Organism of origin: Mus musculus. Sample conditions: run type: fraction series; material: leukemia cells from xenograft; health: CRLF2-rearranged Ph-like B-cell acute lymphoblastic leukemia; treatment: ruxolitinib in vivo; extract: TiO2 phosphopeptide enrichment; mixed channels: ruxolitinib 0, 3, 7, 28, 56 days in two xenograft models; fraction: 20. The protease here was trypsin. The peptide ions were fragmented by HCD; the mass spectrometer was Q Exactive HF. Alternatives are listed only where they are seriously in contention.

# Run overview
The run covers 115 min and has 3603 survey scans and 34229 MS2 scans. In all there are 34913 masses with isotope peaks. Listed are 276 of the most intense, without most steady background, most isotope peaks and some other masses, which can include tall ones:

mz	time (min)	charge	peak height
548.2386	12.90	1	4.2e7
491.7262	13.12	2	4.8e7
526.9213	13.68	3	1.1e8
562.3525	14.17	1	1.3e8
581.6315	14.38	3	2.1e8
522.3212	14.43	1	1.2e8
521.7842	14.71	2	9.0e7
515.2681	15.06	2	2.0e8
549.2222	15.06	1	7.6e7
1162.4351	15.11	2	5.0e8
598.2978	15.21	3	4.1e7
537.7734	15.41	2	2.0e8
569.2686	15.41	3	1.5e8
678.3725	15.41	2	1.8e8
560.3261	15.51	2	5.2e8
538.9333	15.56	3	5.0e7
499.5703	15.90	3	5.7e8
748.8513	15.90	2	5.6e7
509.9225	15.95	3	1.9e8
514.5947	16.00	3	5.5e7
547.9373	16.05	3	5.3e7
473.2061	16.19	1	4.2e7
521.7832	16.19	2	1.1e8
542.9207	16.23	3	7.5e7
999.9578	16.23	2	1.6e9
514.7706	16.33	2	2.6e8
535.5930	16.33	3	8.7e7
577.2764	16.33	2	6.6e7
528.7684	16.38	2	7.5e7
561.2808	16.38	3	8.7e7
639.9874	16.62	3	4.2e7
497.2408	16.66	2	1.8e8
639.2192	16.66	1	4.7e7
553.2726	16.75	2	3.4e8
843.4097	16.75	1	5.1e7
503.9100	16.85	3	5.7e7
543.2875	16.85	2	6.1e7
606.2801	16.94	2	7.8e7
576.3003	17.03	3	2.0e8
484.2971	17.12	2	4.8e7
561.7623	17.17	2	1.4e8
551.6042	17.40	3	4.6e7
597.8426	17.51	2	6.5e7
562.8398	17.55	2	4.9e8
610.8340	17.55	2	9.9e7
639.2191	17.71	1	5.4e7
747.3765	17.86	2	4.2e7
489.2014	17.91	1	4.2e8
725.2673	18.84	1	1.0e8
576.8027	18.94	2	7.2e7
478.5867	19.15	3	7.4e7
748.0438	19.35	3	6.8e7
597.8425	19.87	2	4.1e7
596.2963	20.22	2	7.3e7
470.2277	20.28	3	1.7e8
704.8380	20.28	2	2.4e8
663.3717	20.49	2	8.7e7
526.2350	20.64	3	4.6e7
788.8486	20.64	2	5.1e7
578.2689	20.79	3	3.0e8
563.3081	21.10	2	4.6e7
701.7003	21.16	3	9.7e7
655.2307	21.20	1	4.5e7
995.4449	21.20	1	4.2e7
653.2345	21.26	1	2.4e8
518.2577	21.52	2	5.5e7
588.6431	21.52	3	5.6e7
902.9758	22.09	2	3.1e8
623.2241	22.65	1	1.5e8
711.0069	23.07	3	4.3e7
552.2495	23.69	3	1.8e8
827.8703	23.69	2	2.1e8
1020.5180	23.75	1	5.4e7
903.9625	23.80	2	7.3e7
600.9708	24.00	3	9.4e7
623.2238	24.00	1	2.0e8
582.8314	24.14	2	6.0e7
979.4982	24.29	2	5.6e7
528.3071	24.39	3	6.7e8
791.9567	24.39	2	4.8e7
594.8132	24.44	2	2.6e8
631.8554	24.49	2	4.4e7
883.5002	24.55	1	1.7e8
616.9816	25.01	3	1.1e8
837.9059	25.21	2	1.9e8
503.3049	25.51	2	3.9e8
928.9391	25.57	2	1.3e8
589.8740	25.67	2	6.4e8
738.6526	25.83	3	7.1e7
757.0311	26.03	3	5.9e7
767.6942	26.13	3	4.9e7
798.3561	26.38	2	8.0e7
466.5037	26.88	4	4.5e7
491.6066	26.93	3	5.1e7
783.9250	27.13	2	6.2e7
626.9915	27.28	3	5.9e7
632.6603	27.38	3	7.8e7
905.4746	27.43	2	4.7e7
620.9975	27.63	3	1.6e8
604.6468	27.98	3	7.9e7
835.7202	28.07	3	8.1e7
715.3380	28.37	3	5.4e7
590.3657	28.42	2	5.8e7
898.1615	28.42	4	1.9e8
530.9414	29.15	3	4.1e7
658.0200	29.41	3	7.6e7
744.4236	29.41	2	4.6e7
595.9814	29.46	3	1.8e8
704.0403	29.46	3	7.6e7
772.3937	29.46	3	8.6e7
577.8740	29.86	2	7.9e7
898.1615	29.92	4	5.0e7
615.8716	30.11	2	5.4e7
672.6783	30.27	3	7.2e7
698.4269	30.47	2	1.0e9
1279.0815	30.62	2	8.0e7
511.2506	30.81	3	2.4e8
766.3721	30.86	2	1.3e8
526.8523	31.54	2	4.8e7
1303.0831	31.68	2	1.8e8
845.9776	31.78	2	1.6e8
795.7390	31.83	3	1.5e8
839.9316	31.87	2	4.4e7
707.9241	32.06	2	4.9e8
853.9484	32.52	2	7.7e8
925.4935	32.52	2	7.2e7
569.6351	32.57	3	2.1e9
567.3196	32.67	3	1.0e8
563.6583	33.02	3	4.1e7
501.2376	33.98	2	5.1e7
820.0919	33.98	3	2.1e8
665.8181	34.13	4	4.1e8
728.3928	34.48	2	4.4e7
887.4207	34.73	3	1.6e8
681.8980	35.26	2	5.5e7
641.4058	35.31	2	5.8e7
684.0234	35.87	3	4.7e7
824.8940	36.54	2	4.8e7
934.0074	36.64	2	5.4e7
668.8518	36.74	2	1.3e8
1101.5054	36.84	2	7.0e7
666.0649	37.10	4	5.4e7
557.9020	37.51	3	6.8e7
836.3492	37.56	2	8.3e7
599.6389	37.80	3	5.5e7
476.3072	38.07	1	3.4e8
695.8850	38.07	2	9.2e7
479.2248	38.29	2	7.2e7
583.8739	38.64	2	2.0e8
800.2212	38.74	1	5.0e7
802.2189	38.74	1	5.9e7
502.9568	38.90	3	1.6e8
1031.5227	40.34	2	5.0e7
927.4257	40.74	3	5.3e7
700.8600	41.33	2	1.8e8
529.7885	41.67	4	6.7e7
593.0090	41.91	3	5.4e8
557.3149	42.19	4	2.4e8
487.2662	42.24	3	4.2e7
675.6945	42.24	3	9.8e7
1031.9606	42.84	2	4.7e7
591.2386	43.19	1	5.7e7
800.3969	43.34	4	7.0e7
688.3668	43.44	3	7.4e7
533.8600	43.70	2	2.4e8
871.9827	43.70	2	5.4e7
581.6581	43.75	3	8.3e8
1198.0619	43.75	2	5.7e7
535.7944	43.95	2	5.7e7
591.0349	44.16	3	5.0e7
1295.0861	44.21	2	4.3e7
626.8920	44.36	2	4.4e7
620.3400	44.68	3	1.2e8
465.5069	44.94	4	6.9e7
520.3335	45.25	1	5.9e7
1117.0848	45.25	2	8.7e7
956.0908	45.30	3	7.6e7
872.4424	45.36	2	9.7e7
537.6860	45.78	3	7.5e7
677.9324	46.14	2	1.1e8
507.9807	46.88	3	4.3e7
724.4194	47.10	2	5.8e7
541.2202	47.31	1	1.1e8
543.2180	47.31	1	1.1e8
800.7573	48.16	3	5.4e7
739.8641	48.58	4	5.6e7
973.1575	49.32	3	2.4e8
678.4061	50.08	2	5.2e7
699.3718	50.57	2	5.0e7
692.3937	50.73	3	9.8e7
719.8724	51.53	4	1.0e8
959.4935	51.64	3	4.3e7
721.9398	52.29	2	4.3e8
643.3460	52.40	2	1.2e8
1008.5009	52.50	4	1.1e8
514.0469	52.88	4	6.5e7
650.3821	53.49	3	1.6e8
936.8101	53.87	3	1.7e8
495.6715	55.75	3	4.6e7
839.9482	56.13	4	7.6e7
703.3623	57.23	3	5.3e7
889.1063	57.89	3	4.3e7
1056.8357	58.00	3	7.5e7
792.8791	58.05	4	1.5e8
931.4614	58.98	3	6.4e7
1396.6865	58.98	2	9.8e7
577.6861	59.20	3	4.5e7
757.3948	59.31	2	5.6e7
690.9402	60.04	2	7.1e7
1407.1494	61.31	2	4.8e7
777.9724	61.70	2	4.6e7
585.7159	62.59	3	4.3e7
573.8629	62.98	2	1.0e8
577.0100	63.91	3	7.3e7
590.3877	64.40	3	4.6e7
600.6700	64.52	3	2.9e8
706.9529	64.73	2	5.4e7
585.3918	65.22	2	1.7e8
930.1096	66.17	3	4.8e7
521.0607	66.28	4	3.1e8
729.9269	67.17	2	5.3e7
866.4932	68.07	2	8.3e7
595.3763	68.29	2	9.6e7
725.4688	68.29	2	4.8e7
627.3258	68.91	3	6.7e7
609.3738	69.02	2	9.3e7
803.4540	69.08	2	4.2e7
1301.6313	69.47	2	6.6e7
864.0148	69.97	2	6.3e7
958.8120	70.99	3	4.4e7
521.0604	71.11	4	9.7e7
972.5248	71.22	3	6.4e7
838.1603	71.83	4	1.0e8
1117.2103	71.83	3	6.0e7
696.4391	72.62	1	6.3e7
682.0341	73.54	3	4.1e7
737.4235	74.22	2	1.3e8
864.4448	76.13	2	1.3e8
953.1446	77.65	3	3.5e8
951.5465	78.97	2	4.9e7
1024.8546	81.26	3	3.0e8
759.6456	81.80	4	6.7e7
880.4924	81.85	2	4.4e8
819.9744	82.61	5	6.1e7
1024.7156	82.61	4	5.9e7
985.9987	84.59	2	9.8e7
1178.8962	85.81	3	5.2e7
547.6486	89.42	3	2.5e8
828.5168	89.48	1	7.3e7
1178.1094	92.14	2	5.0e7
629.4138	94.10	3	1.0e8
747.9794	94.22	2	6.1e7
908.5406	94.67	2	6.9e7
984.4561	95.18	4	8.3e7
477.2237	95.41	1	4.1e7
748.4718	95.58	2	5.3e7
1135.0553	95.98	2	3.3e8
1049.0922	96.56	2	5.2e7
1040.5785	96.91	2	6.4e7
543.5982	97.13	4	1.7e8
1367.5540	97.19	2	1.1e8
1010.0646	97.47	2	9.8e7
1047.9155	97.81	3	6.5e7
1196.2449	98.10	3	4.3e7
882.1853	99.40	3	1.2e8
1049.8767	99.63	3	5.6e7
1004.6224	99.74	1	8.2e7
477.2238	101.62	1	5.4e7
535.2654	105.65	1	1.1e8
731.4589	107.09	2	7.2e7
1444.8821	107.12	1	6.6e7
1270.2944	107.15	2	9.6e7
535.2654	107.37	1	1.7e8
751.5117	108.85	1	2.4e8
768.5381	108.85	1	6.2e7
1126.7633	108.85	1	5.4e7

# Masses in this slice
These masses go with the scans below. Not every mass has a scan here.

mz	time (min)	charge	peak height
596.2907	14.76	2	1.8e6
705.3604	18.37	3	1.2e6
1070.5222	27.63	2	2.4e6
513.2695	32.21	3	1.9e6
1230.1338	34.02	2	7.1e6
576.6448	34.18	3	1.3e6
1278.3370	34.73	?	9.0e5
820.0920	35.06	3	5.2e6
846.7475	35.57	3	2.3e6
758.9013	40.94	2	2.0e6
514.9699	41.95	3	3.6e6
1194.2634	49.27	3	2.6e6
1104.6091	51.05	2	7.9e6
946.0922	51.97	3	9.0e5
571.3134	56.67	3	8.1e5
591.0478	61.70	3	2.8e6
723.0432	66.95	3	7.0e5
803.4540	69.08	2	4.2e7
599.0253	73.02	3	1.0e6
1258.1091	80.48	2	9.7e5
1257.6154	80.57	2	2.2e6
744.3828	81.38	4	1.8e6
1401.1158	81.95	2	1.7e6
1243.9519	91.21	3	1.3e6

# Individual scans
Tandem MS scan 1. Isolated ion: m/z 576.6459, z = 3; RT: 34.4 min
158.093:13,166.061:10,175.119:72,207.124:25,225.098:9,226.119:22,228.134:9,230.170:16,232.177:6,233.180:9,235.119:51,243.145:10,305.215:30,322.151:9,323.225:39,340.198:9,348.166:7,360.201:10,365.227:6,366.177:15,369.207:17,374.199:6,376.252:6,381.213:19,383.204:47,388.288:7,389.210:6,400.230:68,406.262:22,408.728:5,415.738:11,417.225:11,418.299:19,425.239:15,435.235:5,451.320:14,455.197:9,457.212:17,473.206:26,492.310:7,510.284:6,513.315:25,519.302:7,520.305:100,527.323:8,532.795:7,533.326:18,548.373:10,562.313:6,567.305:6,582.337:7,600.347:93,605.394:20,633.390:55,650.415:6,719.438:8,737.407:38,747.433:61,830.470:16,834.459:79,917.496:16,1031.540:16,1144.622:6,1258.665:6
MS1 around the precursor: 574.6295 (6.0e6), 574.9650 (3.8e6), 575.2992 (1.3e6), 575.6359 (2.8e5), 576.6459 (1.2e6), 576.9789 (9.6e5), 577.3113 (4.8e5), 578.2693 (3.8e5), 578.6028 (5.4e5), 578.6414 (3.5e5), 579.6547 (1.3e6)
Peptide candidates:
1. (tmtpro)-TNLNM(ox)PHSLPQR (firm)
Annotated peaks: 158.093 (y1-NH3), 175.119 (y1), 207.124 (internal-PH-CO), 225.098 (internal-HS), 226.119 (internal-PQ), 228.134 (internal-NL), 235.119 (internal-PH), 305.215 (tag ion), 322.151 (internal-PHS), 360.201 (y6-H2O++), 369.207 (y6++), 383.204 (y3-NH3), 400.230 (y3), 406.262 (b1), 408.728 (y7-H2O++), 435.235 (internal-PHSL), 492.310 (a2), 513.315 (y4), 520.305 (b2), 582.337 (y5-H2O), 600.347 (y5), 605.394 (a3), 633.390 (b3), 719.438 (a4), 737.407 (y6), 747.433 (b4), 830.470 (b5-CH4SO), 834.459 (y7), 917.496 (y8-CH4SO), 1031.540 (y9-CH4SO), 1144.622 (y10-CH4SO), 1258.665 (y11-CH4SO)

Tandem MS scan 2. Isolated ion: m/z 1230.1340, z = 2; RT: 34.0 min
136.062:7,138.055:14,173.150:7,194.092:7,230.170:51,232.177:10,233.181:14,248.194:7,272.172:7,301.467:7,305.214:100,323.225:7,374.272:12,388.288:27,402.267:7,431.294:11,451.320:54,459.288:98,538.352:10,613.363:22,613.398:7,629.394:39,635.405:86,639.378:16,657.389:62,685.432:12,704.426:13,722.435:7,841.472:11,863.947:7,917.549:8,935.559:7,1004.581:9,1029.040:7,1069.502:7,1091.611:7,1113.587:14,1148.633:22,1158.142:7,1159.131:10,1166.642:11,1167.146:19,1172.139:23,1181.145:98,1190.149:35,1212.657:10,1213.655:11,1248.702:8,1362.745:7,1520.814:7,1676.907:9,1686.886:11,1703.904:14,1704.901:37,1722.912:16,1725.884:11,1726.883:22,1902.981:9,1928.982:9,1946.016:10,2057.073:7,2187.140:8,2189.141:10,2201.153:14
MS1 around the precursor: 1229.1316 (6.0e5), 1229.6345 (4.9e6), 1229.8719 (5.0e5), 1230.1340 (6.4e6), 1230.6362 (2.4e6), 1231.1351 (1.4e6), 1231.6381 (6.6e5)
Peptide candidates:
1. (tmtpro)-PGPTPSGTNVGSS(ph)GRSPSK(tmtpro) at M+1 (tentative)
2. (tmtpro)-PGPTPSGTNVGSSGRS(ph)PSK(tmtpro) at M+1 (speculative)
3. (tmtpro)-PGPTPSGTNVGS(ph)SGRSPSK(tmtpro) at M+1 (speculative)
Annotated peaks (top candidate): 305.214 (tag ion), 374.272 (a1), 402.267 (b1), 431.294 (a2), 451.320 (y1), 459.288 (b2), 538.352 (y2), 629.394 (a4), 635.405 (y3), 639.378 (b4-H2O), 657.389 (b4), 704.426 (y4-H2O), 722.435 (y4), 841.472 (b6), 917.549 (y6-H2O), 935.559 (y6), 1004.581 (y7-H3PO4), 1091.611 (y8-H3PO4), 1113.587 (b9), 1148.633 (y9-H3PO4), 1212.657 (b10), 1213.655 (b10 isotope), 1703.904 (y15-H3PO4), 1704.901 (y15-H3PO4 isotope), 1725.884 (b16-H3PO4), 1726.883 (b16-H3PO4 isotope)

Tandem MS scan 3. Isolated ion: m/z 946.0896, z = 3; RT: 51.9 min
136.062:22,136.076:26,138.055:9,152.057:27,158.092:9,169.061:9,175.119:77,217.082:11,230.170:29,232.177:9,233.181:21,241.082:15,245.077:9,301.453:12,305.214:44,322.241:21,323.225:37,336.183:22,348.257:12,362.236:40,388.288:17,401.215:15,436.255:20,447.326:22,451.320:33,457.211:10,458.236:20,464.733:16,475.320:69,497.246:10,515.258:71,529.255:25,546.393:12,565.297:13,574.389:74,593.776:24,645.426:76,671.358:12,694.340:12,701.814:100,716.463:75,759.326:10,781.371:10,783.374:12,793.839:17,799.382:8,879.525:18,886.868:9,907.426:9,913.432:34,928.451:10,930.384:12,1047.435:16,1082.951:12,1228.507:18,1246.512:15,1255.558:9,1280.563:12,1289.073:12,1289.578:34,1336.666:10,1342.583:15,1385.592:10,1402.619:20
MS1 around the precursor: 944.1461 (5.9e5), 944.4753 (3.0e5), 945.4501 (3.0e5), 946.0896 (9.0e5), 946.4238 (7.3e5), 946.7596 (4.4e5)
Peptide candidates:
1. (tmtpro)-GLVAAYSGES(ph)DSEEEQERGGPER (good)
2. (tmtpro)-GLVAAYS(ph)GESDSEEEQERGGPER (speculative)
Annotated peaks (top candidate): 136.076 (immonium Y), 158.092 (y1-NH3), 175.119 (y1), 217.082 (internal-SE), 305.214 (tag ion), 336.183 (y6++), 362.236 (b1), 401.215 (y3), 447.326 (a2), 458.236 (y4), 464.733 (y8++), 475.320 (b2), 497.246 (y5-H2O), 515.258 (y5), 529.255 (y9++), 546.393 (a3), 574.389 (b3), 593.776 (y10++), 645.426 (b4), 671.358 (y6), 701.814 (y12++), 716.463 (b5), 759.326 (y13++), 783.374 (y7-NH3), 793.839 (y14-H3PO4++), 879.525 (b6), 886.868 (y16-H3PO4++), 913.432 (parent-H3PO4+++), 928.451 (y8), 930.384 (y17-H3PO4++), 1047.435 (y19-H3PO4++), 1082.951 (y20-H3PO4++), 1336.666 (b11-H3PO4), 1385.592 (y12-NH3), 1402.619 (y12)

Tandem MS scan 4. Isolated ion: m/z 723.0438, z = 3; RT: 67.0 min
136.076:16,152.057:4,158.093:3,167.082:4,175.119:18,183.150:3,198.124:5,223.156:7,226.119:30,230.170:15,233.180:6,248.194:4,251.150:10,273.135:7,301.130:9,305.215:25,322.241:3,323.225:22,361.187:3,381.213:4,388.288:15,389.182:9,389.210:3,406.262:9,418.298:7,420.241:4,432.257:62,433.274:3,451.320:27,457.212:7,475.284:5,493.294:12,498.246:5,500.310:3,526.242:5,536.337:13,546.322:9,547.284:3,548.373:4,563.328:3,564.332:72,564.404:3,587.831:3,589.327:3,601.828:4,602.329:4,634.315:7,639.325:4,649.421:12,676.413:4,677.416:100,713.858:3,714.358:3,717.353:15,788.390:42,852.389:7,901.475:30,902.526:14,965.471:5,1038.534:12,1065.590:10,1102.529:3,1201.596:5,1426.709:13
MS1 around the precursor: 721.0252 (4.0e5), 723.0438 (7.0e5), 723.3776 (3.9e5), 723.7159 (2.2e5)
Peptide candidates:
1. (tmtpro)-TSAIPQYHLAM(ox)SDGSIR (firm)
Annotated peaks: 136.076 (immonium Y), 158.093 (y1-NH3), 175.119 (y1), 198.124 (internal-PQ-CO), 223.156 (internal-HL-CO), 226.119 (internal-PQ), 251.150 (internal-HL), 273.135 (internal-YH-CO), 301.130 (internal-YH), 305.215 (tag ion), 389.182 (internal-PQY), 406.262 (b1), 432.257 (y4), 475.284 (b2-H2O), 493.294 (b2), 526.242 (internal-PQYH), 536.337 (a3), 546.322 (b3-H2O), 547.284 (y5), 564.332 (b3), 601.828 (b8++), 602.329 (b8++ isotope), 634.315 (y6), 639.325 (internal-PQYHL), 649.421 (a4), 677.416 (b4), 717.353 (y7-CH4SO), 788.390 (y8-CH4SO), 852.389 (y8), 901.475 (y9-CH4SO), 902.526 (b6), 965.471 (y9), 1038.534 (y10-CH4SO), 1065.590 (b7), 1102.529 (y10), 1201.596 (y11-CH4SO), 1426.709 (y13-CH4SO)

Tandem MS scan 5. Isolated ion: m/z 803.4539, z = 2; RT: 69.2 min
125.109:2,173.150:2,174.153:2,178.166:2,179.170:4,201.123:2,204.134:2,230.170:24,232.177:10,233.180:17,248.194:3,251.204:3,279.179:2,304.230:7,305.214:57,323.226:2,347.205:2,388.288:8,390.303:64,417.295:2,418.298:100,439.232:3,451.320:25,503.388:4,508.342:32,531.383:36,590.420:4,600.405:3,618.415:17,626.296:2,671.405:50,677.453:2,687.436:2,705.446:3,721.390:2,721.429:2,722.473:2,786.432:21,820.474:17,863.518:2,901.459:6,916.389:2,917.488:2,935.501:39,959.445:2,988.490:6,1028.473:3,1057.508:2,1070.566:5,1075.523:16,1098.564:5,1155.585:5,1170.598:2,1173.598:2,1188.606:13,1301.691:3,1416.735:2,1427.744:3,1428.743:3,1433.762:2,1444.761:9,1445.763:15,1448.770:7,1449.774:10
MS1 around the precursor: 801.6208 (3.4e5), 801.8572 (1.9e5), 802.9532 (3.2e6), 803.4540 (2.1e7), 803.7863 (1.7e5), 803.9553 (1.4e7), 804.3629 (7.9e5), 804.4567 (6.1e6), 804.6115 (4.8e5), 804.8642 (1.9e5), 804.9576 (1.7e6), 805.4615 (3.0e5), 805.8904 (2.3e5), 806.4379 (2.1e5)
Peptide candidates:
1. (tmtpro)-ILSSDDYGK(tmtpro) (firm)
Annotated peaks: 201.123 (internal-LS), 305.214 (tag ion), 390.303 (a1), 418.298 (b1), 451.320 (y1), 503.388 (a2), 508.342 (y2), 531.383 (b2), 590.420 (a3), 600.405 (b3-H2O), 618.415 (b3), 671.405 (y3), 677.453 (a4), 687.436 (b4-H2O), 705.446 (b4), 786.432 (y4), 820.474 (b5), 901.459 (y5), 917.488 (b6-H2O), 935.501 (b6), 988.490 (y6), 1057.508 (y7-H2O), 1070.566 (a7), 1075.523 (y7), 1098.564 (b7), 1155.585 (b8), 1170.598 (y8-H2O), 1188.606 (y8)

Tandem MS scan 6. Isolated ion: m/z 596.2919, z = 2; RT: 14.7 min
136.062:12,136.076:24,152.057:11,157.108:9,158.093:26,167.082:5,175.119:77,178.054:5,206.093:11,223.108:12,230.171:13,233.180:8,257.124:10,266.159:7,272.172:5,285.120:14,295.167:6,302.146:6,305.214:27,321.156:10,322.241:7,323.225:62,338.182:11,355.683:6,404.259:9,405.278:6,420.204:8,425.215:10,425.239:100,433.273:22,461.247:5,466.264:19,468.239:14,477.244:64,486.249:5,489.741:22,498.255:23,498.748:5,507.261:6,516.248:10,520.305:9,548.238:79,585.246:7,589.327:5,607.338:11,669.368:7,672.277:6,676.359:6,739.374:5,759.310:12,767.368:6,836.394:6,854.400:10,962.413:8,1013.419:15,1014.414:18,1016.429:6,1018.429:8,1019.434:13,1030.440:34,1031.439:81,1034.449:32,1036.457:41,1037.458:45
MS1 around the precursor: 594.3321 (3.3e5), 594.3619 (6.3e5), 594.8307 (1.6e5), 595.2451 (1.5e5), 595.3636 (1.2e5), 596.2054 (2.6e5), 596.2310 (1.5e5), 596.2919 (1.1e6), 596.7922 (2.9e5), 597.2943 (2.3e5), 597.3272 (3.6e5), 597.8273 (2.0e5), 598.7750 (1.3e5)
Peptide candidates:
1. (tmtpro)-QSSC(cam)SYR (firm)
Annotated peaks: 136.076 (immonium Y), 157.108 (y1-H2O), 158.093 (y1-NH3), 175.119 (y1), 305.214 (tag ion), 321.156 (y2-NH3), 338.182 (y2), 405.278 (a1), 425.215 (y3), 433.273 (b1), 520.305 (b2), 585.246 (y4), 589.327 (b3-H2O), 607.338 (b3), 672.277 (y5), 739.374 (a4), 759.310 (y6), 767.368 (b4), 836.394 (b5-H2O), 854.400 (b5)

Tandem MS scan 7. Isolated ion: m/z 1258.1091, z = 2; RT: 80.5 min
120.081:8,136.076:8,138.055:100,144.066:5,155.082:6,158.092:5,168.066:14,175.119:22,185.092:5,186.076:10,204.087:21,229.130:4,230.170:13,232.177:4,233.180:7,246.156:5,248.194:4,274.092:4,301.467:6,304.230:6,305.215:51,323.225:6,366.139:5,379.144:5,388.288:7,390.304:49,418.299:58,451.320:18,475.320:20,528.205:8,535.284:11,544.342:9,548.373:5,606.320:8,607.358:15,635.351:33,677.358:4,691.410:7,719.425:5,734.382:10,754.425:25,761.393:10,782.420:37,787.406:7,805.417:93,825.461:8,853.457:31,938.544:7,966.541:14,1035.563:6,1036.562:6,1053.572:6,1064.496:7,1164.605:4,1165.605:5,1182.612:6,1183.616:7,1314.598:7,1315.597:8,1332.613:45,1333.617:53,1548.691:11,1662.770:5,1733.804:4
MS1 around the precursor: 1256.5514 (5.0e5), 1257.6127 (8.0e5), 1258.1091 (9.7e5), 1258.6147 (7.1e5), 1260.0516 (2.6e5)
Peptide candidates:
1. (tmtpro)-IGC(cam)FALSEPGN(deam)GSDAGAASTTAR (tentative)
2. (tmtpro)-IGC(cam)FALSEPGNGSDAGAASTTAR at M+1 (speculative)
Annotated peaks (top candidate): 120.081 (immonium F), 155.082 (internal-PG), 158.092 (y1-NH3), 175.119 (y1), 229.130 (y2-NH3), 246.156 (y2), 305.215 (tag ion), 379.144 (internal-C(cam)FA), 390.304 (a1), 418.299 (b1), 475.320 (b2), 535.284 (y5), 606.320 (y6), 607.358 (a3), 635.351 (b3), 677.358 (y7), 734.382 (y8), 754.425 (a4), 782.420 (b4), 787.406 (y9-H2O), 805.417 (y9), 825.461 (a5), 853.457 (b5), 938.544 (a6), 966.541 (b6), 1035.563 (b7-H2O), 1036.562 (b7-H2O isotope), 1053.572 (b7), 1064.496 (y12), 1164.605 (b8-H2O), 1165.605 (b8-H2O isotope), 1182.612 (b8), 1183.616 (b8 isotope), 1315.597 (y15-H2O), 1662.770 (y18), 1733.804 (y19)

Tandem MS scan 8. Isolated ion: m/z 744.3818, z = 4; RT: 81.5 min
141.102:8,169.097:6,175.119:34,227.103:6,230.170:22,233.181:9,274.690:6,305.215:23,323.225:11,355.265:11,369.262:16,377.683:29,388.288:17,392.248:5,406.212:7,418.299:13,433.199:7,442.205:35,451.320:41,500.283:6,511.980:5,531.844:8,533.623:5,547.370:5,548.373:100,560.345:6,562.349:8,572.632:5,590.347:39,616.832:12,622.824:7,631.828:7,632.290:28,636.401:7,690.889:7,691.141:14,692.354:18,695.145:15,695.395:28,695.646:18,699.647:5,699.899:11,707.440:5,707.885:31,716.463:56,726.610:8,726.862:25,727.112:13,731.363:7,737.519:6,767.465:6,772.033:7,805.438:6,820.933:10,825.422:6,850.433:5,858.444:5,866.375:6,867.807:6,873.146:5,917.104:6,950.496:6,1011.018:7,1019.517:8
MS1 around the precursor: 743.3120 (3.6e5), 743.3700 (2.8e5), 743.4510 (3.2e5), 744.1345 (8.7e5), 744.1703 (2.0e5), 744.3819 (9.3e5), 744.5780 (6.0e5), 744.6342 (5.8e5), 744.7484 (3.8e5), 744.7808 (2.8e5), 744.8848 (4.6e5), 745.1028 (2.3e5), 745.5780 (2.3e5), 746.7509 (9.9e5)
Peptide candidates:
1. (tmtpro)-K(tmtpro)PIDSLRDS(ph)RS(ph)LSYSPVER at M+1 (speculative)
2. (tmtpro)-K(tmtpro)PIDS(ph)LRDSRS(ph)LSYSPVER at M+1 (speculative)
3. (tmtpro)-K(tmtpro)PIDSLRDS(ph)RSLSYS(ph)PVER at M+1 (speculative)
4. (tmtpro)-K(tmtpro)PIDS(ph)LRDS(ph)RSLSYSPVER at M+1 (speculative)
Annotated peaks (top candidate): 175.119 (y1), 305.215 (tag ion), 369.262 (b1++), 500.283 (y4), 511.980 (b8+++), 531.844 (b4++), 737.519 (b1), 767.465 (b8++), 825.422 (b15+++), 950.496 (y8), 1019.517 (y9-H3PO4)

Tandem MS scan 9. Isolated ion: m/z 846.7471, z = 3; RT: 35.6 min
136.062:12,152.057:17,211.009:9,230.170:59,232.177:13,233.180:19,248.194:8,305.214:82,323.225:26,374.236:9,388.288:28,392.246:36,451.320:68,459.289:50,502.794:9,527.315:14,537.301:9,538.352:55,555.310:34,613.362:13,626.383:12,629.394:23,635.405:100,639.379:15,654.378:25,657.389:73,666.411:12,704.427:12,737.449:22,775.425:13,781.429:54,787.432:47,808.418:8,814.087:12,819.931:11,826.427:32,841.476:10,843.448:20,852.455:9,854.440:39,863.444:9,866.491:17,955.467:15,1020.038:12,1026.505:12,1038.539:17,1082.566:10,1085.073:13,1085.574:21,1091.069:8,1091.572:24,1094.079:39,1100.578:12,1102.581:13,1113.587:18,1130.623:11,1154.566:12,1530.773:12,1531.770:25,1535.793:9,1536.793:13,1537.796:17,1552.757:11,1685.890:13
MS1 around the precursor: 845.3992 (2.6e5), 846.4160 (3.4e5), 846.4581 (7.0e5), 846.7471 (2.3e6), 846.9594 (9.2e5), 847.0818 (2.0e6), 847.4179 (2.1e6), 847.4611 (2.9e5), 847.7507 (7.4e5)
Peptide candidates:
1. (tmtpro)-PGPTPSGTNVGS(ph)SGRS(ph)PSK(tmtpro) (fair)
2. (tmtpro)-PGPTPSGTNVGSS(ph)GRS(ph)PSK(tmtpro) (speculative)
Annotated peaks (top candidate): 305.214 (tag ion), 451.320 (y1), 459.289 (b2), 502.794 (y7-H3PO4++), 538.352 (y2), 629.394 (a4), 635.405 (y3), 639.379 (b4-H2O), 657.389 (b4), 704.427 (y4-H3PO4), 814.087 (parent-H3PO4+++), 819.931 (b15-H3PO4++), 841.476 (b6), 1113.587 (b9)

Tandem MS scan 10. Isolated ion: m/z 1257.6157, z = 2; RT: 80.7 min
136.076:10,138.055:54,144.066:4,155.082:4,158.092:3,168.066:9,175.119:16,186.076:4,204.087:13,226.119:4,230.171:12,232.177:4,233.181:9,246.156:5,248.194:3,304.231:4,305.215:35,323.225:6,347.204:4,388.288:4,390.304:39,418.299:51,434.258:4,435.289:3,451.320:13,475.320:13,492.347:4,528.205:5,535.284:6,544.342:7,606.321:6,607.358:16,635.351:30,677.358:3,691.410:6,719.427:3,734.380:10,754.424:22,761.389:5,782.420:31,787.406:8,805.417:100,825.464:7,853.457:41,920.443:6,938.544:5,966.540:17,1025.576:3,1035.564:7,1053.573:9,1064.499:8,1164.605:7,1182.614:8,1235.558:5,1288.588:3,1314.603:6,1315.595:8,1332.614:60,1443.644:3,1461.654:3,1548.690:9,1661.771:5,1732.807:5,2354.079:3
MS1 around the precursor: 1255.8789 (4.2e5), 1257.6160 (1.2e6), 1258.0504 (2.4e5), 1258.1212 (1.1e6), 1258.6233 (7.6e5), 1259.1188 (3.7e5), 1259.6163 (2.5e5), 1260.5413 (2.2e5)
Peptide candidates:
1. (tmtpro)-IGC(cam)FALSEPGNGSDAGAASTTAR (firm)
Annotated peaks: 155.082 (internal-PG), 158.092 (y1-NH3), 175.119 (y1), 246.156 (y2), 305.215 (tag ion), 347.204 (y3), 390.304 (a1), 418.299 (b1), 475.320 (b2), 528.205 (internal-PGNGSD), 535.284 (y5), 606.321 (y6), 607.358 (a3), 635.351 (b3), 677.358 (y7), 734.380 (y8), 754.424 (a4), 782.420 (b4), 787.406 (y9-H2O), 805.417 (y9), 825.464 (a5), 853.457 (b5), 920.443 (y10), 938.544 (a6), 966.540 (b6), 1025.576 (a7), 1035.564 (b7-H2O), 1053.573 (b7), 1064.499 (y12), 1164.605 (b8-H2O), 1182.614 (b8), 1235.558 (y14), 1314.603 (y15-H2O), 1315.595 (y15-NH3), 1332.614 (y15), 1443.644 (y16-H2O), 1461.654 (y16), 1548.690 (y17), 1661.771 (y18), 1732.807 (y19)

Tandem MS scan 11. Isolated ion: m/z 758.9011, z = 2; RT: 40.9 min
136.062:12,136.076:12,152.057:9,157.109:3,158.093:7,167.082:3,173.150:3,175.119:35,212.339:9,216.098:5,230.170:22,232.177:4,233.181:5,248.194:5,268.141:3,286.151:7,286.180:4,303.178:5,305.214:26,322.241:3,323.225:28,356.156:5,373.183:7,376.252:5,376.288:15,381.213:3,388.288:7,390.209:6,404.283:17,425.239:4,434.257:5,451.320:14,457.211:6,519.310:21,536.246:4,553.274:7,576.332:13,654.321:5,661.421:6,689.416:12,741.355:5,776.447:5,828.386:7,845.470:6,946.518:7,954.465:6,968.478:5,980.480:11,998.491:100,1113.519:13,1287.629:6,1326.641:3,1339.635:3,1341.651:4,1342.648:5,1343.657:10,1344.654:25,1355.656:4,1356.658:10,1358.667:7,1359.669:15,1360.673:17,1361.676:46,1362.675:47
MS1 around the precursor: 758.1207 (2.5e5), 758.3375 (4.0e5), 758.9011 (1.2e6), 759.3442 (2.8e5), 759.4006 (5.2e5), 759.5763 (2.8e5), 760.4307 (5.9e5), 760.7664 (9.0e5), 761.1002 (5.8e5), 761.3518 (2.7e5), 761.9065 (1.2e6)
Peptide candidates:
1. (tmtpro)-VDGISSTYSQR (firm)
Annotated peaks: 136.076 (immonium Y), 157.109 (y1-H2O), 158.093 (y1-NH3), 175.119 (y1), 216.098 (internal-SQ), 286.151 (y2-NH3), 303.178 (y2), 305.214 (tag ion), 373.183 (y3-NH3), 376.288 (a1), 390.209 (y3), 404.283 (b1), 519.310 (b2), 536.246 (y4-NH3), 553.274 (y4), 576.332 (b3), 654.321 (y5), 661.421 (a4), 689.416 (b4), 741.355 (y6), 776.447 (b5), 828.386 (y7), 845.470 (b6-H2O), 946.518 (b7-H2O), 980.480 (y9-H2O), 998.491 (y9), 1113.519 (y10)

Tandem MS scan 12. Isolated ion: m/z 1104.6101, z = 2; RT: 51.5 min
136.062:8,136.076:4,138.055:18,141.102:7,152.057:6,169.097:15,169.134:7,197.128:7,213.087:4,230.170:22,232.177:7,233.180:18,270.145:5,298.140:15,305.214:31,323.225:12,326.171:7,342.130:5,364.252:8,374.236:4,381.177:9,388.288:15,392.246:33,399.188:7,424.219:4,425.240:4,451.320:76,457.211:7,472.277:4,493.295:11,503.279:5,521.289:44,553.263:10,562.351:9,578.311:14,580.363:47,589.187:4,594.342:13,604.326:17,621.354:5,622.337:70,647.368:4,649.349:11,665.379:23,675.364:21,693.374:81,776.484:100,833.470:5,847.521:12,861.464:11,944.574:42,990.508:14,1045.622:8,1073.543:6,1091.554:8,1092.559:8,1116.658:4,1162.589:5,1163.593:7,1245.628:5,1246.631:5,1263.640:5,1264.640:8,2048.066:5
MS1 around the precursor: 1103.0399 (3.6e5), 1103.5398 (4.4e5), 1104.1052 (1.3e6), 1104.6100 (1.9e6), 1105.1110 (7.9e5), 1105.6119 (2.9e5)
Peptide candidates:
1. (tmtpro)-SVRSIPTS(ph)NQFRK(tmtpro) (speculative)
Annotated peaks: 305.214 (tag ion), 364.252 (a1), 392.246 (b1), 451.320 (y1), 847.521 (b5), 944.574 (b6), 1045.622 (b7), 1163.593 (y6), 1246.631 (y7-H2O), 1264.640 (y7)

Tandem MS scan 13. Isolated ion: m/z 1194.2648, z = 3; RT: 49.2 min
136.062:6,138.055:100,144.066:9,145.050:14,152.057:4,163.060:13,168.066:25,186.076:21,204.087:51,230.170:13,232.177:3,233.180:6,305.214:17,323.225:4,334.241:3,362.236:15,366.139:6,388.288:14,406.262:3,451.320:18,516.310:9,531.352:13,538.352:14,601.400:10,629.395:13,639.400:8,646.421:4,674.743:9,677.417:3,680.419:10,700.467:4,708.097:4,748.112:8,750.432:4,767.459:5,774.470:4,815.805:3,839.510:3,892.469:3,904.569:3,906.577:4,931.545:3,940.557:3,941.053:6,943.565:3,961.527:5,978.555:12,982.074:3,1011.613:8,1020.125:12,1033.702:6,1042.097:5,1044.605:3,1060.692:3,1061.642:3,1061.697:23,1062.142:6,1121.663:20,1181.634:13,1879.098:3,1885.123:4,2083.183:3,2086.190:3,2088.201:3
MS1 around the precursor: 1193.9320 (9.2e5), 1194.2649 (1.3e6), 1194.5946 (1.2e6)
Peptide candidates:
1. (tmtpro)-GPGIK(tmtpro)PN(HexNAc2Hex7)QTSK(tmtpro) at M+1 (good)
Annotated peaks: 138.055 (oxonium HexNAc fragment), 144.066 (oxonium HexNAc fragment), 168.066 (oxonium HexNAc-2H2O), 186.076 (oxonium HexNAc-H2O), 204.087 (oxonium HexNAc), 305.214 (tag ion), 334.241 (a1), 362.236 (b1), 366.139 (oxonium HexHexNAc), 451.320 (y1), 516.310 (b3), 531.352 (b5++), 538.352 (y2), 601.400 (a4), 629.395 (b4), 639.400 (y3), 680.419 (Y0+++), 700.467 (internal-PGIK(tmtpro)), 748.112 (Y1+++), 750.432 (y4-NH3), 767.459 (y4), 815.805 (Y2+++), 839.510 (y10++), 961.527 (y6-NH3), 978.555 (y6), 1020.125 (Y0++), 1033.702 (a5), 1061.697 (b5), 1121.663 (Y1++)

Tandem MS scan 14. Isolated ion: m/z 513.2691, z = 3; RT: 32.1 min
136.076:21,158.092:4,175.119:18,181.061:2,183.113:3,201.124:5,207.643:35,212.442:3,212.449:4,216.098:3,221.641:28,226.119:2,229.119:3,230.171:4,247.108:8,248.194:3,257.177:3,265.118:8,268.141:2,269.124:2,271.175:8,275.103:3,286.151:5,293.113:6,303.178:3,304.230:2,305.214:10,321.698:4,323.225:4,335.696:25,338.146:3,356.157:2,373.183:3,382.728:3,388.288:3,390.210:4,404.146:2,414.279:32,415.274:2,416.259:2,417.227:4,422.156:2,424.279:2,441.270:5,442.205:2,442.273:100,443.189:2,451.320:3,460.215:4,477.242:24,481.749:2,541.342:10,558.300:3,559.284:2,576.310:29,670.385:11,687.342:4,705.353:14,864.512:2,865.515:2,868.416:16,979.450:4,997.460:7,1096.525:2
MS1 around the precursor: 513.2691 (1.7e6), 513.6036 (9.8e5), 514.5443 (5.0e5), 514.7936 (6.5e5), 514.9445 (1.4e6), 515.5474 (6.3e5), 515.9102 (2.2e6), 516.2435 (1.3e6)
Peptide candidates:
1. (tmtpro)-HVEYEVSSQR (firm)
Annotated peaks: 136.076 (immonium Y), 158.092 (y1-NH3), 175.119 (y1), 201.124 (internal-VE-CO), 216.098 (internal-SQ), 221.641 (b1++), 229.119 (internal-VE), 265.118 (internal-EY-CO), 271.175 (b2++), 275.103 (internal-EY-H2O), 286.151 (y2-NH3), 293.113 (internal-EY), 303.178 (y2), 305.214 (tag ion), 335.696 (b3++), 373.183 (y3-NH3), 390.210 (y3), 404.146 (internal-EYE-H2O), 414.279 (a1), 417.227 (b4++), 422.156 (internal-EYE), 442.273 (b1), 460.215 (y4-NH3), 477.242 (y4), 481.749 (b5++), 541.342 (b2), 558.300 (y5-H2O), 559.284 (y5-NH3), 576.310 (y5), 670.385 (b3), 687.342 (y6-H2O), 705.353 (y6), 868.416 (y7), 979.450 (y8-H2O), 997.460 (y8), 1096.525 (y9)

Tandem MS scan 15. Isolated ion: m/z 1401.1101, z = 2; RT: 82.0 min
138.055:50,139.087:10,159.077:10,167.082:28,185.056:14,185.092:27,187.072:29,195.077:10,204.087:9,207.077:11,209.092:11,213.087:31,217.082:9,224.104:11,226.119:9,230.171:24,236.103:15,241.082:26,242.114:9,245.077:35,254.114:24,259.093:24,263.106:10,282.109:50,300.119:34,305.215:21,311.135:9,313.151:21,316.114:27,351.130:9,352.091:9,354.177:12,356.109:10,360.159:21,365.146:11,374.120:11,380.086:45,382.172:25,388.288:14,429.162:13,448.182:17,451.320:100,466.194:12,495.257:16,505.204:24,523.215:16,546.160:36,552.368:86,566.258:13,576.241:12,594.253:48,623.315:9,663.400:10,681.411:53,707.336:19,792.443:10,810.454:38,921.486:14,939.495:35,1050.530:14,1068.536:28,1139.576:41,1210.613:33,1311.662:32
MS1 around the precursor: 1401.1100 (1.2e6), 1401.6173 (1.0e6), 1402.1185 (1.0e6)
Peptide candidates:
1. (ac)-AADEEPDS(ph)PSGALQTAAEEEETK(tmtpro) (good)
2. (ac)-AADEEPDSPS(ph)GALQTAAEEEETK(tmtpro) (speculative)
Annotated peaks (top candidate): 159.077 (internal-AD-CO), 167.082 (b2-H2O), 185.092 (b2), 187.072 (internal-AD), 213.087 (internal-PD), 217.082 (internal-DE-CO), 224.104 (internal-PSG-H2O), 241.082 (internal-EE-H2O), 242.114 (internal-PSG), 245.077 (internal-DE), 259.093 (internal-EE), 282.109 (b3-H2O), 300.119 (b3), 305.215 (tag ion), 313.151 (internal-PSGA), 316.114 (internal-ADE), 352.091 (internal-S(ph)PS), 356.109 (internal-DEE-H2O), 374.120 (internal-DEE), 380.086 (internal-PDS(ph)), 429.162 (b4), 451.320 (y1), 552.368 (y2), 663.400 (y3-H2O), 681.411 (y3), 792.443 (y4-H2O), 810.454 (y4), 921.486 (y5-H2O), 939.495 (y5), 1050.530 (y6-H2O), 1068.536 (y6), 1139.576 (y7), 1210.613 (y8), 1311.662 (y9)

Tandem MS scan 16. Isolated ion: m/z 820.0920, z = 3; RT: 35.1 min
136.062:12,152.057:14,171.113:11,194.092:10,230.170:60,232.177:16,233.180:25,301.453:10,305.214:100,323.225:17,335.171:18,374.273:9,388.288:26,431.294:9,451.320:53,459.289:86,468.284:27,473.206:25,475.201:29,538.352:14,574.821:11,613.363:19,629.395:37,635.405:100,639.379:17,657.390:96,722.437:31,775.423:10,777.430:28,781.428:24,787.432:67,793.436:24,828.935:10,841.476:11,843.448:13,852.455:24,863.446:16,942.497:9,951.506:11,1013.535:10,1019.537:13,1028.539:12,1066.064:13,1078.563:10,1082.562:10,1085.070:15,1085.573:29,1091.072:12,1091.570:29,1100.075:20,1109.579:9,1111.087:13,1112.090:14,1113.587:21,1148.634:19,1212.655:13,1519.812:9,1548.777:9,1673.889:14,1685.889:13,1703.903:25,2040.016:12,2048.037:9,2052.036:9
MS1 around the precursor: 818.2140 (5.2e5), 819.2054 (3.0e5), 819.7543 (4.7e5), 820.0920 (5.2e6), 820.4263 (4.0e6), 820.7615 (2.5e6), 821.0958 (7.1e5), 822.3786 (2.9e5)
Peptide candidates:
1. (tmtpro)-PGPTPSGTNVGSSGRS(ph)PSK(tmtpro) (tentative)
2. (tmtpro)-PGPTPSGTNVGSS(ph)GRSPSK(tmtpro) (speculative)
3. (tmtpro)-PGPTPSGTNVGS(ph)SGRSPSK(tmtpro) (speculative)
Annotated peaks (top candidate): 305.214 (tag ion), 374.273 (a1), 431.294 (a2), 451.320 (y1), 459.289 (b2), 538.352 (y2), 574.821 (y9-H3PO4++), 629.395 (a4), 635.405 (y3), 639.379 (b4-H2O), 657.390 (b4), 787.432 (parent-H3PO4+++), 828.935 (b15++), 841.476 (b6), 852.455 (y15-H3PO4++), 863.446 (b16-H3PO4++), 951.506 (y17-H3PO4++), 1113.587 (b9), 1148.634 (y9-H3PO4), 1212.655 (b10), 1519.812 (y13-H3PO4), 1703.903 (y15-H3PO4)

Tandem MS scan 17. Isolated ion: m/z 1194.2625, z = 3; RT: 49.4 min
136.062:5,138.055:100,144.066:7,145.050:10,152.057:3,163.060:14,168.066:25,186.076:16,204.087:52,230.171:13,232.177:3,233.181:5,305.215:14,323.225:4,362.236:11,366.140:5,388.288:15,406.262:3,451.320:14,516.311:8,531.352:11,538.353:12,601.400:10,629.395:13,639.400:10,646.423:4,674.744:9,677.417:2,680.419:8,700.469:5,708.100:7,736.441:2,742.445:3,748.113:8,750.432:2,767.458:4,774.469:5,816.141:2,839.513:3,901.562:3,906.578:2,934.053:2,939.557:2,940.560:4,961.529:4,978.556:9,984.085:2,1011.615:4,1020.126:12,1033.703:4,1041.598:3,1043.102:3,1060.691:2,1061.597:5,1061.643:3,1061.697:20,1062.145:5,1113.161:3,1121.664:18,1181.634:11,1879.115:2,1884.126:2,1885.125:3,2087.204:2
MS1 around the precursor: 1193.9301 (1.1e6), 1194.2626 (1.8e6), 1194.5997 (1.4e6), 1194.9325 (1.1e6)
Peptide candidates:
1. (tmtpro)-GPGIK(tmtpro)PN(HexNAc2Hex7)QTSK(tmtpro) at M+1 (good)
Annotated peaks: 138.055 (oxonium HexNAc fragment), 144.066 (oxonium HexNAc fragment), 168.066 (oxonium HexNAc-2H2O), 186.076 (oxonium HexNAc-H2O), 204.087 (oxonium HexNAc), 305.215 (tag ion), 362.236 (b1), 366.140 (oxonium HexHexNAc), 451.320 (y1), 516.311 (b3), 531.352 (b5++), 538.353 (y2), 601.400 (a4), 629.395 (b4), 639.400 (y3), 680.419 (Y0+++), 700.469 (internal-PGIK(tmtpro)), 742.445 (b9-H2O++), 748.113 (Y1+++), 750.432 (y4-NH3), 767.458 (y4), 839.513 (y10++), 961.529 (y6-NH3), 978.556 (y6), 1020.126 (Y0++), 1033.703 (a5), 1061.697 (b5), 1121.664 (Y1++)

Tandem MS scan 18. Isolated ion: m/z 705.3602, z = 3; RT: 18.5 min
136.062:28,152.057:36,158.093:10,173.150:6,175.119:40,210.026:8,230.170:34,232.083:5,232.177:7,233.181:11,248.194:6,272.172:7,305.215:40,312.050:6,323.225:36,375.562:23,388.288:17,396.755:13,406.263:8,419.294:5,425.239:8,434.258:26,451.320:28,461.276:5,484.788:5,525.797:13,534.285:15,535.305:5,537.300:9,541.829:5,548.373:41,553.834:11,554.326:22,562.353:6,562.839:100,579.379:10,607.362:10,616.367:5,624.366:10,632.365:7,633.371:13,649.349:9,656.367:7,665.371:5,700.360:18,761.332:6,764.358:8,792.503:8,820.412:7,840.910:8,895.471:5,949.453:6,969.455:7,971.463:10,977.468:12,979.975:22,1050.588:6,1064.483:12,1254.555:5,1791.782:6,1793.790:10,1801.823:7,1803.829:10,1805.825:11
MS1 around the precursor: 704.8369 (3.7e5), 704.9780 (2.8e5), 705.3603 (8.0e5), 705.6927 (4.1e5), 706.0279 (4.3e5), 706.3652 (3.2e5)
Peptide candidates:
1. (tmtpro)-ETNGNEDEEGRQK(tmtpro) (firm)
Annotated peaks: 305.215 (tag ion), 396.755 (y4++), 406.263 (a1), 434.258 (b1), 451.320 (y1), 461.276 (y5++), 525.797 (y6++), 535.305 (b2), 562.353 (y2-NH3), 579.379 (y2), 649.349 (b3), 792.503 (y4), 820.412 (b5), 840.910 (y12++), 949.453 (b6), 1050.588 (y6), 1064.483 (b7)

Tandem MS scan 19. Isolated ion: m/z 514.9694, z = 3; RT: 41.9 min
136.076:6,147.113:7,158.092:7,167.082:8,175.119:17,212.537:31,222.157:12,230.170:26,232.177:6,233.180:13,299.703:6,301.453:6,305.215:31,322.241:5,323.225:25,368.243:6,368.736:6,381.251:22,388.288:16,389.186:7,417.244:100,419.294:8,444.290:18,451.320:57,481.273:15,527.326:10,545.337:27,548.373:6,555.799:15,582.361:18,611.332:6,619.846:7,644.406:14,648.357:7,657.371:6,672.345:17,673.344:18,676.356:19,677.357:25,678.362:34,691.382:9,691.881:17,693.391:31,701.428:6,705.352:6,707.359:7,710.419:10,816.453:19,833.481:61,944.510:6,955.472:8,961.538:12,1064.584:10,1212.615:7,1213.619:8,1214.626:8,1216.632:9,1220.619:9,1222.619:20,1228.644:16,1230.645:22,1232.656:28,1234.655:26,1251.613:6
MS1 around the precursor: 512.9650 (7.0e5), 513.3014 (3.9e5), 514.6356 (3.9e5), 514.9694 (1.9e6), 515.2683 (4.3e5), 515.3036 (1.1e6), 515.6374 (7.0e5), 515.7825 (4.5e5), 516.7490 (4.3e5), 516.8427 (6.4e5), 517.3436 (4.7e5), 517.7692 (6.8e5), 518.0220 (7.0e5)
Peptide candidates:
1. (tmtpro)-RTVGDQMK(tmtpro) (good)
Annotated peaks: 305.215 (tag ion), 417.244 (b5++), 451.320 (y1), 481.273 (b6++), 545.337 (b2-NH3), 582.361 (y2), 644.406 (b3-NH3), 693.391 (y3-NH3), 701.428 (b4-NH3), 710.419 (y3), 816.453 (b5-NH3), 833.481 (b5), 944.510 (b6-NH3), 961.538 (b6)

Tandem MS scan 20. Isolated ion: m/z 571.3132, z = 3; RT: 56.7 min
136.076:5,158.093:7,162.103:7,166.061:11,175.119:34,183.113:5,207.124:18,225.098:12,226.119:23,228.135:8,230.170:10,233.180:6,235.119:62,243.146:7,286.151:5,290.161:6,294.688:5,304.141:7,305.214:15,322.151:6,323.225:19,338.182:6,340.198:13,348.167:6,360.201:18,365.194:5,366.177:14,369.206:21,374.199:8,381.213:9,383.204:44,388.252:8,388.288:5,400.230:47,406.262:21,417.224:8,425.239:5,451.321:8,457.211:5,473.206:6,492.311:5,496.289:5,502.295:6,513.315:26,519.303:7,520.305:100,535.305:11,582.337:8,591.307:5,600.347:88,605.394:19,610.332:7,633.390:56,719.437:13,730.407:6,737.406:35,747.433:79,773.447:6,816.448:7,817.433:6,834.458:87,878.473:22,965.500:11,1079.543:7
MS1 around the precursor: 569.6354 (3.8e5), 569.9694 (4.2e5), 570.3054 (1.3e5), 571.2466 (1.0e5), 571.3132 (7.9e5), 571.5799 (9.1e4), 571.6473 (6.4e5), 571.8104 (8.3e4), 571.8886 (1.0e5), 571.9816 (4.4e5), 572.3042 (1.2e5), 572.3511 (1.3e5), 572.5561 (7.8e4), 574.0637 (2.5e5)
Relative to scan 1, this peptide measures about 16.00 Da lighter. The peaks in common include that scan's b4, y1, y3, y4, y5, y6, y6++ and y7.
Peptide candidates:
1. (tmtpro)-TNLNMPHSLPQR (firm)
Annotated peaks: 158.093 (y1-NH3), 175.119 (y1), 207.124 (internal-PH-CO), 225.098 (internal-HS), 226.119 (internal-PQ), 228.135 (internal-NL), 235.119 (internal-PH), 286.151 (y2-NH3), 304.141 (internal-PHS-H2O), 305.214 (tag ion), 322.151 (internal-PHS), 338.182 (internal-HSL), 360.201 (y6-H2O++), 369.206 (y6++), 383.204 (y3-NH3), 400.230 (y3), 406.262 (b1), 492.311 (a2), 496.289 (y4-NH3), 502.295 (b2-H2O), 513.315 (y4), 520.305 (b2), 582.337 (y5-H2O), 591.307 (b8-H2O++), 600.347 (y5), 605.394 (a3), 633.390 (b3), 719.437 (a4), 730.407 (b4-NH3), 737.406 (y6), 747.433 (b4), 816.448 (y7-H2O), 817.433 (y7-NH3), 834.458 (y7), 878.473 (b5), 965.500 (y8), 1079.543 (y9)

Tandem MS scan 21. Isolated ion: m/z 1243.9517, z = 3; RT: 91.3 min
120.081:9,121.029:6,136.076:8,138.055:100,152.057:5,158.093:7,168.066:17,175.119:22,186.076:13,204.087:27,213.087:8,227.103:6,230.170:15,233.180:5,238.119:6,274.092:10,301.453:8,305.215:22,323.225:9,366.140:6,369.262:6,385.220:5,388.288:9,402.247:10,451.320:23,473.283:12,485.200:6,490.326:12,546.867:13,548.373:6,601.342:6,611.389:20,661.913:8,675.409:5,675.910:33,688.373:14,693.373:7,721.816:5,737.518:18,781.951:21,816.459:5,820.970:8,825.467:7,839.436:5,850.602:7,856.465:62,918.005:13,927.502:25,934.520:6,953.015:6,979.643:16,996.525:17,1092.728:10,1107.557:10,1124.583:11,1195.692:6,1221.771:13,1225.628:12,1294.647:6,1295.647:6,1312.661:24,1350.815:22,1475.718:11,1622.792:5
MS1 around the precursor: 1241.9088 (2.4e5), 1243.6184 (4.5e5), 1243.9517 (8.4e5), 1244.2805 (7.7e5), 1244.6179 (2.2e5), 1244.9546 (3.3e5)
Peptide candidates:
1. (tmtpro)-K(tmtpro)LELEEPDSANSSFYSTQS(ph)APASQANLR at M+1 (firm)
Annotated peaks: 120.081 (immonium F), 136.076 (immonium Y), 158.093 (y1-NH3), 175.119 (y1), 213.087 (internal-PD), 227.103 (internal-EP), 305.215 (tag ion), 369.262 (b1++), 385.220 (y3-NH3), 402.247 (y3), 473.283 (y4), 485.200 (internal-SSFY), 490.326 (b3++), 546.867 (b4++), 601.342 (y5), 611.389 (b5++), 675.910 (b6++), 688.373 (y6), 737.518 (b1), 781.951 (b8++), 816.459 (b9-H2O++), 825.467 (b9++), 839.436 (y8-NH3), 850.602 (b2), 856.465 (y8), 918.005 (b11++), 927.502 (y9), 953.015 (b12-NH3++), 979.643 (b3), 996.525 (y10-H3PO4), 1092.728 (b4), 1124.583 (y11-H3PO4), 1221.771 (b5), 1225.628 (y12-H3PO4), 1312.661 (y13-H3PO4), 1350.815 (b6), 1475.718 (y14-H3PO4), 1622.792 (y15-H3PO4)

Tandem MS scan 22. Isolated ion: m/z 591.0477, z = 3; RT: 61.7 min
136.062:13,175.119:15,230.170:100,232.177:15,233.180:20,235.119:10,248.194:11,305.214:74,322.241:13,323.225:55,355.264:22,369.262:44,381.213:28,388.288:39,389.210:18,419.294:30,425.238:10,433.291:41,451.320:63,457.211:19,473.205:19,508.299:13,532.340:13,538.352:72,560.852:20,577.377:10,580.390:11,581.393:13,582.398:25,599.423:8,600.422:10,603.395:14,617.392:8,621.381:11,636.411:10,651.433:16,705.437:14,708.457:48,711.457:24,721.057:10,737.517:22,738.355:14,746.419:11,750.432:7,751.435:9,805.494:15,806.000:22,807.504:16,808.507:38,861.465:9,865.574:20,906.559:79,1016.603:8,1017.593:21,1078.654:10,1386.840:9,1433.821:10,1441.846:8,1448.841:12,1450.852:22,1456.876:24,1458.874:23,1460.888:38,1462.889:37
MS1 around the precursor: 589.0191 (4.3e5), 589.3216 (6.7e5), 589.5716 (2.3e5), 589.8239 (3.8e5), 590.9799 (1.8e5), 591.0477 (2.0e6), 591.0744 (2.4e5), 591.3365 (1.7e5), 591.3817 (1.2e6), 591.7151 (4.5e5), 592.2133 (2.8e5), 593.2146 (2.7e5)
Peptide candidates:
1. (tmtpro)-K(tmtpro)QPTGLSK(tmtpro) (firm)
Annotated peaks: 305.214 (tag ion), 369.262 (b1++), 433.291 (b2++), 451.320 (y1), 532.340 (b4++), 538.352 (y2), 560.852 (b5++), 617.392 (b6++), 651.433 (y3), 708.457 (y4), 737.517 (b1), 865.574 (b2), 906.559 (y6), 1016.603 (y7-H2O), 1017.593 (y7-NH3)

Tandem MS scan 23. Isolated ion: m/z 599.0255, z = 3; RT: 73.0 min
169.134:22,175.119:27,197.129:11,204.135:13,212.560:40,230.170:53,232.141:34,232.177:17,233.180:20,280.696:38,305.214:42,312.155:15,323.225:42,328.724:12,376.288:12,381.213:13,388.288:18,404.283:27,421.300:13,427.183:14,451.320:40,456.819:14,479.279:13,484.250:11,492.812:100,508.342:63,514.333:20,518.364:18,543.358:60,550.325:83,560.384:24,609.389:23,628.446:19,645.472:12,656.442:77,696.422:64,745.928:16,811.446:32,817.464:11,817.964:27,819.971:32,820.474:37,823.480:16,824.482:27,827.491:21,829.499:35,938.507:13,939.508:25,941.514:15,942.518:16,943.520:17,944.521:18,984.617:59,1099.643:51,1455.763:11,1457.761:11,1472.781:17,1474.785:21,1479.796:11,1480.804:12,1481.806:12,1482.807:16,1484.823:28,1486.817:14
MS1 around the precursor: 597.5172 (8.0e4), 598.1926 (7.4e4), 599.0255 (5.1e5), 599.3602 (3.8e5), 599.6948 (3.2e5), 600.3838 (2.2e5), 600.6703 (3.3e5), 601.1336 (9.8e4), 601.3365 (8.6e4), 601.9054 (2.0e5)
Peptide candidates:
1. (tmtpro)-VRLPVDDSTGK(tmtpro) (firm)
Annotated peaks: 169.134 (internal-PV-CO), 197.129 (internal-PV), 280.696 (b2++), 305.214 (tag ion), 312.155 (internal-PVD), 328.724 (b3-NH3++), 376.288 (a1), 404.283 (b1), 427.183 (internal-PVDD), 451.320 (y1), 492.812 (b6++), 508.342 (y2), 543.358 (b2-NH3), 550.325 (b7++), 560.384 (b2), 609.389 (y3), 645.472 (a3), 656.442 (b3-NH3), 696.422 (y4), 811.446 (y5), 984.617 (b6), 1099.643 (b7)

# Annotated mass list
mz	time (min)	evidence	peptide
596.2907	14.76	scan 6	(tmtpro)-QSSC(cam)SYR
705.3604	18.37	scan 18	(tmtpro)-ETNGNEDEEGRQK(tmtpro)
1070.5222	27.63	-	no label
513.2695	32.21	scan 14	(tmtpro)-HVEYEVSSQR
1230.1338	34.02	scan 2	(tmtpro)-PGPTPSGTNVGSS(ph)GRSPSK(tmtpro) at M+1 (site uncertain)
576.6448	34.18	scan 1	(tmtpro)-TNLNM(ox)PHSLPQR
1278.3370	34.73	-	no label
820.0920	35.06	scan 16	(tmtpro)-PGPTPSGTNVGSSGRS(ph)PSK(tmtpro) (site uncertain)
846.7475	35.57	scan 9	(tmtpro)-PGPTPSGTNVGS(ph)SGRS(ph)PSK(tmtpro) (site uncertain)
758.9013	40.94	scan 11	(tmtpro)-VDGISSTYSQR
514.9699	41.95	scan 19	(tmtpro)-RTVGDQMK(tmtpro)
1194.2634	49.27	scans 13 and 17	(tmtpro)-GPGIK(tmtpro)PN(HexNAc2Hex7)QTSK(tmtpro) at M+1
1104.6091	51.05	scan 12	(tmtpro)-SVRSIPTS(ph)NQFRK(tmtpro) (only a guess)
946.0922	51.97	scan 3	(tmtpro)-GLVAAYSGES(ph)DSEEEQERGGPER (site uncertain)
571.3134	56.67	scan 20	(tmtpro)-TNLNMPHSLPQR
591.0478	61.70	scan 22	(tmtpro)-K(tmtpro)QPTGLSK(tmtpro)
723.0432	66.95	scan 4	(tmtpro)-TSAIPQYHLAM(ox)SDGSIR
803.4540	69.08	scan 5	(tmtpro)-ILSSDDYGK(tmtpro)
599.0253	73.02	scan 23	(tmtpro)-VRLPVDDSTGK(tmtpro)
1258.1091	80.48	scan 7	(tmtpro)-IGC(cam)FALSEPGN(deam)GSDAGAASTTAR (uncertain)
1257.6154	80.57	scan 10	(tmtpro)-IGC(cam)FALSEPGNGSDAGAASTTAR
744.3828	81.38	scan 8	(tmtpro)-K(tmtpro)PIDSLRDS(ph)RS(ph)LSYSPVER at M+1 (only a guess)
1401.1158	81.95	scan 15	(ac)-AADEEPDS(ph)PSGALQTAAEEEETK(tmtpro) (site uncertain)
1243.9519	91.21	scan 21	(tmtpro)-K(tmtpro)LELEEPDSANSSFYSTQS(ph)APASQANLR at M+1